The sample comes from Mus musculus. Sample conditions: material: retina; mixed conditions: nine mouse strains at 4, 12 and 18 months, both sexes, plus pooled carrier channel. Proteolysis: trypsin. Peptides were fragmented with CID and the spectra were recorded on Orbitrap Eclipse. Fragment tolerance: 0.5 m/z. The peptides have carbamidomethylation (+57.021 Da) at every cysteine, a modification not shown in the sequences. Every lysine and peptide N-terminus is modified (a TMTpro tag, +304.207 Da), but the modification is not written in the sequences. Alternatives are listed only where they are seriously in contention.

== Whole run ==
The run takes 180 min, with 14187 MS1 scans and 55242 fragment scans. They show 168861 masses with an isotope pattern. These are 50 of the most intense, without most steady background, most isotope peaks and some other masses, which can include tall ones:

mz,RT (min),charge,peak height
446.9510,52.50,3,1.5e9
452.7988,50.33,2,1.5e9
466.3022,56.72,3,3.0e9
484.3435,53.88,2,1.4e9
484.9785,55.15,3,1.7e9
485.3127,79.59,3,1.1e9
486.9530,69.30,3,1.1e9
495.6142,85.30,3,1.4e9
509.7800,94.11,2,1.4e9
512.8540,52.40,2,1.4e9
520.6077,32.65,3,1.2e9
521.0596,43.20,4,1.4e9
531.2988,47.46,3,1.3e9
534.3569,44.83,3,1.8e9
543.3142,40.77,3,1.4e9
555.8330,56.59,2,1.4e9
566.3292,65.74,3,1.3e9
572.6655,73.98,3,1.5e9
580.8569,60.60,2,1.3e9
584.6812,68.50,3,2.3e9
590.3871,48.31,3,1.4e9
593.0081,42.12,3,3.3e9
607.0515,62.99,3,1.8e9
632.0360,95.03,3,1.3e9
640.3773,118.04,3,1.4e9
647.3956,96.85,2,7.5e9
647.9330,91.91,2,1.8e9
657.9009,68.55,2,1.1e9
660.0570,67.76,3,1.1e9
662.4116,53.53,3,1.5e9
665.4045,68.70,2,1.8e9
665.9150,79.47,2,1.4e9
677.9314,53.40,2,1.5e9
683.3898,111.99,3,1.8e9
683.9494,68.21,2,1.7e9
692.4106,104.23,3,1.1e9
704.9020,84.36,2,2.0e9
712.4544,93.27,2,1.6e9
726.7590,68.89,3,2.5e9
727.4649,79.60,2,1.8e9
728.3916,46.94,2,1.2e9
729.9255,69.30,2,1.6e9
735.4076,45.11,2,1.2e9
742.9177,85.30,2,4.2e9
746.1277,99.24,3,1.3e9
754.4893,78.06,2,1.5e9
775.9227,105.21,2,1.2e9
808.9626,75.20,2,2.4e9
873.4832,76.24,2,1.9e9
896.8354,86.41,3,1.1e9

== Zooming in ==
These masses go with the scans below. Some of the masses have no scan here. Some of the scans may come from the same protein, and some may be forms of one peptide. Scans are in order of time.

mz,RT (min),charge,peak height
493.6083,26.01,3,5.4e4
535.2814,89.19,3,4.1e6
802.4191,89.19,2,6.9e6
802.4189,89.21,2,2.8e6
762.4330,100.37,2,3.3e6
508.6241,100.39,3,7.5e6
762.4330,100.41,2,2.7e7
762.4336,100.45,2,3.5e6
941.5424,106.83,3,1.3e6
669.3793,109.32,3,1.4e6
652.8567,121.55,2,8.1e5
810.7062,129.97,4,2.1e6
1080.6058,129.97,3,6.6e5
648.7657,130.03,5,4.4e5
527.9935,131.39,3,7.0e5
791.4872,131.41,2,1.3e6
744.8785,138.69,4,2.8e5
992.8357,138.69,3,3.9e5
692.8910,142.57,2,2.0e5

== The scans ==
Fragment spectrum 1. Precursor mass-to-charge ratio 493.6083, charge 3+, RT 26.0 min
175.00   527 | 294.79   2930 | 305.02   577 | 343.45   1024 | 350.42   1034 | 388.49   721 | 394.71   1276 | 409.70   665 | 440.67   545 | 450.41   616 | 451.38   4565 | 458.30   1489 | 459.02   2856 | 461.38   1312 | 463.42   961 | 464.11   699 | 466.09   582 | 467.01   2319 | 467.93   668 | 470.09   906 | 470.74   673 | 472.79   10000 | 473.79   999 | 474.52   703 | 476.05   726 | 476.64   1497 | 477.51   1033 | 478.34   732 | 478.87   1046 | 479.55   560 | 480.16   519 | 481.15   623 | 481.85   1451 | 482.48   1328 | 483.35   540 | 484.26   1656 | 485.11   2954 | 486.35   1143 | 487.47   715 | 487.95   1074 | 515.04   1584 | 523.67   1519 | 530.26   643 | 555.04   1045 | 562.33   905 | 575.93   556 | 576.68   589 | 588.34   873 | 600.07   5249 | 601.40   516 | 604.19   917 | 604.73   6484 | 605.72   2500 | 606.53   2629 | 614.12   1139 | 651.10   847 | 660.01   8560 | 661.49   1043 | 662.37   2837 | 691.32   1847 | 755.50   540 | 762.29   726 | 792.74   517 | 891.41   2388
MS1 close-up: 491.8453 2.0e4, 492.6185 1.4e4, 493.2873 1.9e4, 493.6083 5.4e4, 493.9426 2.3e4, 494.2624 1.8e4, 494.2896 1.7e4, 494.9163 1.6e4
What it could be:
1. QEEAEHK: almost certain, 98%
Source protein: Protein O-GlcNAcase (Oga, Q9EQQ9) (or a close relative)
Peaks accounted for: [(451.38, "y1"), (588.34, "y2"), (294.79, "y2^2+"), (394.71, "y4^2+"), (523.67, "y6^2+"), (562.33, "b2"), (691.32, "b3"), (762.29, "b4"), (891.41, "b5"), (515.04, "b6^2+ or y6-H2O^2+"), (487.95, "precursor-H2O^3+")]

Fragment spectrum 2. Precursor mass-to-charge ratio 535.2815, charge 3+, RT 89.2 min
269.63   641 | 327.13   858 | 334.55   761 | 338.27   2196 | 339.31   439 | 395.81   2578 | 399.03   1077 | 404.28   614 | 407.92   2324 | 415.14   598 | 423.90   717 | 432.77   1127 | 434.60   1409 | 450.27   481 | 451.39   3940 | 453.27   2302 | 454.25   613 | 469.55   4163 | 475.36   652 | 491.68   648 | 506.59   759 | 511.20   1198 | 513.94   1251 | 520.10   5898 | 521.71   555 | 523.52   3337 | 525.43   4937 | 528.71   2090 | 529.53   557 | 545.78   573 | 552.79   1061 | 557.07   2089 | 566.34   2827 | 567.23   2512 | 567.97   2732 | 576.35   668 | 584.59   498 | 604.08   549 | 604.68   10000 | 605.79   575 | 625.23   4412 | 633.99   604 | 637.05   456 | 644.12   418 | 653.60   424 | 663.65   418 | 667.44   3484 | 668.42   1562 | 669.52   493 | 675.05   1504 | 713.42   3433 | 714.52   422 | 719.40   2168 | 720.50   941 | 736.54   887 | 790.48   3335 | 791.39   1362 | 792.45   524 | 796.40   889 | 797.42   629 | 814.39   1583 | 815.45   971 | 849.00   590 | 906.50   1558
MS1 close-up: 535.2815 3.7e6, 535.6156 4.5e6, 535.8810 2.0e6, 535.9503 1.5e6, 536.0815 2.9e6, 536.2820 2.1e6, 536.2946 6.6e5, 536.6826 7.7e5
What it could be:
1. VAEDAFTLDYR: almost certain, 99%
Source protein: Tubby-related protein 1 (Tulp1, Q9Z273)
Peaks accounted for: [(338.27, "y2"), (453.27, "y3"), (566.34, "y4"), (667.44, "y5"), (814.39, "y6"), (407.92, "y6^2+"), (404.28, "b1"), (475.36, "b2"), (719.40, "b4"), (790.48, "b5"), (395.81, "b5^2+"), (469.55, "b6^2+"), (520.10, "b7^2+"), (633.99, "b9^2+"), (796.40, "y6-H2O"), (454.25, "y3 isotope"), (668.42, "y5 isotope"), (720.50, "b4 isotope"), (791.39, "b5 isotope"), (815.45, "y6 isotope")]

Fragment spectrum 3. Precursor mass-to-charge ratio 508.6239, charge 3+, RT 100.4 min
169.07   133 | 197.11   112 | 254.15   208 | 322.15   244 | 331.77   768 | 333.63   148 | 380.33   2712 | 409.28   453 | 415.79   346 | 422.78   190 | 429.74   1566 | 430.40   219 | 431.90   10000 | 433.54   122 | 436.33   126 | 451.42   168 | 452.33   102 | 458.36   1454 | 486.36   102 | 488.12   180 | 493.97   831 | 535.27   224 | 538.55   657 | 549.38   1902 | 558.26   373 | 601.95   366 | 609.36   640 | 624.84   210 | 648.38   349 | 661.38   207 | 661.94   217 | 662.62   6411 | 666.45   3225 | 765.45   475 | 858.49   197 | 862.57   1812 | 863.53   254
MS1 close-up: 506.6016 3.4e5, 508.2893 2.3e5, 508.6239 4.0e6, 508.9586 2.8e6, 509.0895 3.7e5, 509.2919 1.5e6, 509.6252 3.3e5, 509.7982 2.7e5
What it could be:
1. MILPVGAESFR: almost certain, 99%
Source protein: Gamma-enolase (Eno2, P17183)
Peaks accounted for: [(322.15, "y2"), (409.28, "y3"), (609.36, "y5"), (666.45, "y6"), (765.45, "y7"), (862.57, "y8"), (431.90, "y8^2+"), (436.33, "b1"), (549.38, "b2"), (662.62, "b3"), (380.33, "b4^2+"), (429.74, "b5^2+"), (458.36, "b6^2+"), (493.97, "b7^2+"), (601.95, "b9^2+"), (648.38, "y6-H2O"), (863.53, "y8 isotope")]

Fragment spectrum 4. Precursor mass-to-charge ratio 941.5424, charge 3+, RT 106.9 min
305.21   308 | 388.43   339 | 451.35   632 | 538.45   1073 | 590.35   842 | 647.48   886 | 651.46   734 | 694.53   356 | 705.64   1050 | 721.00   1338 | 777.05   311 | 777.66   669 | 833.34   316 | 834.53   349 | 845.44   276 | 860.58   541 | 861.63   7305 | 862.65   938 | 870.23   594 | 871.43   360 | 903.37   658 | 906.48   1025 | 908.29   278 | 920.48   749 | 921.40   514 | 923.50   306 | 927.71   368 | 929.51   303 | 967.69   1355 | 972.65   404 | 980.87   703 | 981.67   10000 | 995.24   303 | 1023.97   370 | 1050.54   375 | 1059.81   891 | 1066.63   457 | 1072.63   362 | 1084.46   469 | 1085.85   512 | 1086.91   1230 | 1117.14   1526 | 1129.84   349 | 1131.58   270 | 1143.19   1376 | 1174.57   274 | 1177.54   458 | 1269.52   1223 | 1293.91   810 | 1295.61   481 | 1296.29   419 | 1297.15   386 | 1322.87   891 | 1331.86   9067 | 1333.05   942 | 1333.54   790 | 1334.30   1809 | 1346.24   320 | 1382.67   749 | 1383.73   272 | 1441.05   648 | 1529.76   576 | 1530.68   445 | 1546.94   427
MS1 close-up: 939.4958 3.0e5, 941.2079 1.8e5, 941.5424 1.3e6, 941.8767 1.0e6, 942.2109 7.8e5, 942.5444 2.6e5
What it could be:
1. GIDDESYGQIFKPIISK: almost certain, 99%
Source protein: Histone deacetylase 2 (Hdac2, P70288)
Peaks accounted for: [(451.35, "y1"), (538.45, "y2"), (651.46, "y3"), (861.63, "y5"), (1293.91, "y6"), (647.48, "y6^2+"), (1441.05, "y7"), (721.00, "y7^2+"), (870.23, "y10^2+"), (995.24, "y12^2+"), (1059.81, "y13^2+"), (1117.14, "y14^2+"), (590.35, "b3"), (834.53, "b5"), (1084.46, "b7"), (1269.52, "b9"), (1382.67, "b10"), (1529.76, "b11"), (981.67, "b12^2+"), (1086.91, "b14^2+"), (1143.19, "b15^2+"), (903.37, "b6-H2O"), (972.65, "b12-H2O^2+"), (862.65, "y5 isotope"), (1383.73, "b10 isotope"), (1530.68, "b11 isotope")]

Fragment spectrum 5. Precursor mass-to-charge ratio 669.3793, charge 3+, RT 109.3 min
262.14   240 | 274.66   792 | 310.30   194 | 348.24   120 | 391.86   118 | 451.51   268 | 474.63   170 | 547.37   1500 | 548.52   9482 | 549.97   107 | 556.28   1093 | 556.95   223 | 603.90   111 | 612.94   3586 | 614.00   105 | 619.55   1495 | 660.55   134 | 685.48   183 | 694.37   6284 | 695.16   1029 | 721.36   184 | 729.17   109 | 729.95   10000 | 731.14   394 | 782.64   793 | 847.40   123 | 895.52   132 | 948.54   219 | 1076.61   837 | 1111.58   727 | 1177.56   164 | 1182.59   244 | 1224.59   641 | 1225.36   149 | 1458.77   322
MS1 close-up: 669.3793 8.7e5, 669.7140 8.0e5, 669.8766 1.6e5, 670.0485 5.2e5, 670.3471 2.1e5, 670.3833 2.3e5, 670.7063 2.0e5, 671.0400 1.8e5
What it could be:
1. WELNTYLYAPK: almost certain, 99%
Source protein: Protein O-GlcNAcase (Oga, Q9EQQ9)
Peaks accounted for: [(451.51, "y1"), (548.52, "y2"), (274.66, "y2^2+"), (619.55, "y3"), (782.64, "y4"), (948.54, "b5"), (1111.58, "b6"), (556.28, "b6^2+"), (1224.59, "b7"), (612.94, "b7^2+"), (1458.77, "b9"), (729.95, "b9^2+"), (547.37, "b6-H2O^2+"), (694.37, "b8^2+ or y9^2+")]

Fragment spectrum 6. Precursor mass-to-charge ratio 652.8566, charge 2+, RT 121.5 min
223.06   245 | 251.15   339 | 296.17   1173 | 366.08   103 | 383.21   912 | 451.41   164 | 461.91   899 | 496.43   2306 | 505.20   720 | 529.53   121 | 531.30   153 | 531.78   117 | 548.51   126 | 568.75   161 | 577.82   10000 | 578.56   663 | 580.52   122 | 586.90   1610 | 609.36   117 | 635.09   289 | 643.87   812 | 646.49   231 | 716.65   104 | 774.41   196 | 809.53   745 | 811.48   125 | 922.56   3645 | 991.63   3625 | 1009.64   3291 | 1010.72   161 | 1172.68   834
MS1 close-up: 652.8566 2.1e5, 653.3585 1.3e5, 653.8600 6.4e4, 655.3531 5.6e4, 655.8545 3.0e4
What it could be:
1. LIDYLSYN: almost certain, 99%
Source protein: Ankyrin repeat and SOCS box protein 13 (Asb13, Q8VBX0)
Peaks accounted for: [(296.17, "y2"), (383.21, "y3"), (496.43, "y4"), (646.49, "b3"), (809.53, "b4"), (922.56, "b5"), (1009.64, "b6"), (1172.68, "b7"), (991.63, "b6-H2O"), (643.87, "precursor-H2O^2+"), (1010.72, "b6 isotope")]

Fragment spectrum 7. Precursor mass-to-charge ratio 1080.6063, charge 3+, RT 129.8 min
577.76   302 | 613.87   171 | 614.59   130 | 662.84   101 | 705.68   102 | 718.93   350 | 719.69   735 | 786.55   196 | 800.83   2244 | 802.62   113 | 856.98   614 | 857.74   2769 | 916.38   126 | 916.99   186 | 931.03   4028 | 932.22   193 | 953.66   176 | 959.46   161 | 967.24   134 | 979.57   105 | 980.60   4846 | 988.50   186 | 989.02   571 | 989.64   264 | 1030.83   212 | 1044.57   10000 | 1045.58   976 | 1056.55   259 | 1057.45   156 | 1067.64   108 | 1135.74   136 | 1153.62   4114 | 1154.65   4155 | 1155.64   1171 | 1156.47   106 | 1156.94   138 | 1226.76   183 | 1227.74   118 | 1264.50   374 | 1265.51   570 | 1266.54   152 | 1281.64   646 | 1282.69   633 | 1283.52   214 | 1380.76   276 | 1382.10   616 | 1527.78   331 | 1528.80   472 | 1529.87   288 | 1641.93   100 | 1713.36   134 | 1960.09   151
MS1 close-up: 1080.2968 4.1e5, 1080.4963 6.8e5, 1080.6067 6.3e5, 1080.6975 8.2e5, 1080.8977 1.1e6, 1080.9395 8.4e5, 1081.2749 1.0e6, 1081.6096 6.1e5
What it could be:
1. KTDLCPIYIFVQPPSLDVLEQR: almost certain, 99%
Source protein: Guanylate kinase (Guk1, Q64520)
Peaks accounted for: [(959.46, "y8"), (1056.55, "y9"), (1153.62, "y10"), (577.76, "y10^2+"), (1281.64, "y11"), (1380.76, "y12"), (1527.78, "y13"), (718.93, "b7^2+"), (800.83, "b8^2+"), (856.98, "b9^2+"), (931.03, "b10^2+"), (1044.57, "b12^2+"), (1057.45, "y9 isotope"), (1282.69, "y11 isotope")]

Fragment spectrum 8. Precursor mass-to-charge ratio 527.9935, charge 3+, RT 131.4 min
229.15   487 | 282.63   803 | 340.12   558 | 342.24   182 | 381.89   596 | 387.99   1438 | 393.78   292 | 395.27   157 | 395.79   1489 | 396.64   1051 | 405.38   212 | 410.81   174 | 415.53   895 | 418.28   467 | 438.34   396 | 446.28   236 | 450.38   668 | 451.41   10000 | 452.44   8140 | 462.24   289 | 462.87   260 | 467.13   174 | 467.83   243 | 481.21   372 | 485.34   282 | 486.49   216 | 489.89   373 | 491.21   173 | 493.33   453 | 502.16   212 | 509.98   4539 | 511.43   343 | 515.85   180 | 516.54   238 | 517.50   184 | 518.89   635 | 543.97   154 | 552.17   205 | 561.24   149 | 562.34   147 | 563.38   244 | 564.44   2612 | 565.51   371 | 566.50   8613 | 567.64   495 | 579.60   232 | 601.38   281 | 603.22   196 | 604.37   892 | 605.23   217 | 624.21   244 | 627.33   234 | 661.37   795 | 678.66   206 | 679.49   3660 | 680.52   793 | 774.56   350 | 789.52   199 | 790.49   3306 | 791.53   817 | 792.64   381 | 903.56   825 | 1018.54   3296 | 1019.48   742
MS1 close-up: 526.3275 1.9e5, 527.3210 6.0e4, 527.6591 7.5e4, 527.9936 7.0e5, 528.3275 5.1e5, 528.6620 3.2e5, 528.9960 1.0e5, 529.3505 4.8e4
What it could be:
1. LWWLDLK: almost certain, 99%
Source protein: Hemopexin (Hpx, Q91X72)
Peaks accounted for: [(451.41, "y1"), (564.44, "y2"), (282.63, "y2^2+"), (679.49, "y3"), (489.89, "y5^2+"), (418.28, "b1"), (604.37, "b2"), (790.49, "b3"), (395.79, "b3^2+"), (903.56, "b4"), (1018.54, "b5"), (509.98, "b5^2+"), (566.50, "b6^2+"), (774.56, "y4-H2O"), (387.99, "y4-H2O^2+"), (565.51, "y2 isotope"), (605.23, "b2 isotope"), (680.52, "y3 isotope"), (791.53, "b3 isotope"), (1019.48, "b5 isotope")]

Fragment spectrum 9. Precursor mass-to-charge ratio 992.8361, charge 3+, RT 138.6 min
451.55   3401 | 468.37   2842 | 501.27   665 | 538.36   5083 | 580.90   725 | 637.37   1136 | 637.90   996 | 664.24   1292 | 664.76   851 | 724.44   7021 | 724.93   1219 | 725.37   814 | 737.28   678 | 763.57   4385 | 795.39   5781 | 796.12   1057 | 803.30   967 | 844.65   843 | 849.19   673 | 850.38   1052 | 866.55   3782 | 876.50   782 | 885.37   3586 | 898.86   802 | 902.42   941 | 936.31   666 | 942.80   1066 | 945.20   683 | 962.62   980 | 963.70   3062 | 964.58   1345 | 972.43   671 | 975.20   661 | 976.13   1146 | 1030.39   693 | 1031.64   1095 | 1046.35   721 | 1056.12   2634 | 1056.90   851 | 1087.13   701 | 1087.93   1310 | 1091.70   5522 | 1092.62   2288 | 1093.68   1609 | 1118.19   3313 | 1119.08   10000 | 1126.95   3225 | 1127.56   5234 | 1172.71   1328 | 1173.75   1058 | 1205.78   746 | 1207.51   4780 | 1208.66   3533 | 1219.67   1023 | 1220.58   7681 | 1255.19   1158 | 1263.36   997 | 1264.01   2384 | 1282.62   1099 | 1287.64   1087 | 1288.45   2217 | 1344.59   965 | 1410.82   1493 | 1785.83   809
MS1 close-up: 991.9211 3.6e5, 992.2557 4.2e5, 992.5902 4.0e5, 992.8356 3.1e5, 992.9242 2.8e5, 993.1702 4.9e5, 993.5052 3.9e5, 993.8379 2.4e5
What it could be:
1. YPVVSIEDPFDQDDWAAWSK: almost certain, 99%
Source protein: Gamma-enolase (Eno2, P17183)
Peaks accounted for: [(451.55, "y1"), (538.36, "y2"), (724.44, "y3"), (795.39, "y4"), (866.55, "y5"), (1282.62, "y8"), (1410.82, "y9"), (885.37, "y12^2+"), (942.80, "y13^2+"), (1255.19, "y19^2+"), (468.37, "b1"), (664.24, "b3"), (850.38, "b5"), (963.70, "b6"), (1207.51, "b8"), (1056.12, "b15^2+"), (1091.70, "b16^2+"), (1126.95, "b17^2+"), (1264.01, "b19^2+"), (876.50, "y12-H2O^2+"), (1118.19, "b17-H2O^2+"), (763.57, "y10^2+ or b4"), (964.58, "b6 isotope"), (1208.66, "b8 isotope")]

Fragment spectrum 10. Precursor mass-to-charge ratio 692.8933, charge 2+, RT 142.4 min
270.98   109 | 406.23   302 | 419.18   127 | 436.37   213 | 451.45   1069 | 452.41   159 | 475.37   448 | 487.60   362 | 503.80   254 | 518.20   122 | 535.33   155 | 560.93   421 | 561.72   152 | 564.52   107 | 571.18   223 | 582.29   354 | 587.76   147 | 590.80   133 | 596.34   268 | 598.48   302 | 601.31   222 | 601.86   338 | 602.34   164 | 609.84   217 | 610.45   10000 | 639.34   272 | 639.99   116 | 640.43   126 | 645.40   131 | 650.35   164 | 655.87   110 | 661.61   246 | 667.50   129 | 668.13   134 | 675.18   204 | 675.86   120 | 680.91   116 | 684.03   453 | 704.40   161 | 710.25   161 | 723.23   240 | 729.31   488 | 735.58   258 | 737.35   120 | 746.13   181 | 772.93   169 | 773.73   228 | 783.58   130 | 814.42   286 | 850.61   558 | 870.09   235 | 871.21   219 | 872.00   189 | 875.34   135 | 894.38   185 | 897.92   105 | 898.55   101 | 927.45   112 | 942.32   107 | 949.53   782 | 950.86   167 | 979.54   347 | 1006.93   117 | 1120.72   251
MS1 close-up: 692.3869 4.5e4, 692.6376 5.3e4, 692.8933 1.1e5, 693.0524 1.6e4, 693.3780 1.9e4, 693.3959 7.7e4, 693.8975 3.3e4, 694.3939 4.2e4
What it could be:
1. TPFSLVGNVF: highly likely, 90%
Source protein: Dolichyl-diphosphooligosaccharide--protein glycosyltransferase subunit 2 (Rpn2, Q9DBG6)
Peaks accounted for: [(436.37, "y4"), (735.58, "y7"), (979.54, "y9"), (406.23, "b1"), (850.61, "b5"), (949.53, "b6"), (1120.72, "b8"), (475.37, "a2"), (684.03, "precursor-H2O^2+")]

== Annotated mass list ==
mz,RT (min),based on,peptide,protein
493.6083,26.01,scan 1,QEEAEHK,Oga (or a close relative)
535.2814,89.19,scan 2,VAEDAFTLDYR,Tulp1
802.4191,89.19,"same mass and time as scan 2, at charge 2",VAEDAFTLDYR,Tulp1
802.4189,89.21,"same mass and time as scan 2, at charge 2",VAEDAFTLDYR,Tulp1
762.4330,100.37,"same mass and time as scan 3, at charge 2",MILPVGAESFR,Eno2
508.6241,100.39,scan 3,MILPVGAESFR,Eno2
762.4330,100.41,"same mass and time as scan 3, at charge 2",MILPVGAESFR,Eno2
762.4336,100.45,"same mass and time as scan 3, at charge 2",MILPVGAESFR,Eno2
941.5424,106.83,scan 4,GIDDESYGQIFKPIISK,Hdac2
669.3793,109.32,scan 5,WELNTYLYAPK,Oga
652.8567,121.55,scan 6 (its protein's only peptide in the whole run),LIDYLSYN,Asb13 (rests on one peptide)
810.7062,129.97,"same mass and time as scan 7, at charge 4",KTDLCPIYIFVQPPSLDVLEQR,Guk1
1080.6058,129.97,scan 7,KTDLCPIYIFVQPPSLDVLEQR,Guk1
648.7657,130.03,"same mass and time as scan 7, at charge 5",KTDLCPIYIFVQPPSLDVLEQR,Guk1
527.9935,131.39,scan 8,LWWLDLK,Hpx
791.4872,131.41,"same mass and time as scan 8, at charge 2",LWWLDLK,Hpx
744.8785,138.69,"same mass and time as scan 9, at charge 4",YPVVSIEDPFDQDDWAAWSK,Eno2
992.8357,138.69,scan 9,YPVVSIEDPFDQDDWAAWSK,Eno2
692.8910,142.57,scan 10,TPFSLVGNVF,Rpn2

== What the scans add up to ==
- Scans 1 and 5: 2 peptides of Protein O-GlcNAcase (Oga, Q9EQQ9). These scans cover residues 88-98 and 472-478 of its 916 residues. 1 of the peptides could also come from a close relative.
- Scans 3 and 9: 2 peptides of Gamma-enolase (Eno2, P17183). These scans cover residues 169-179 and 287-306 of its 434 residues.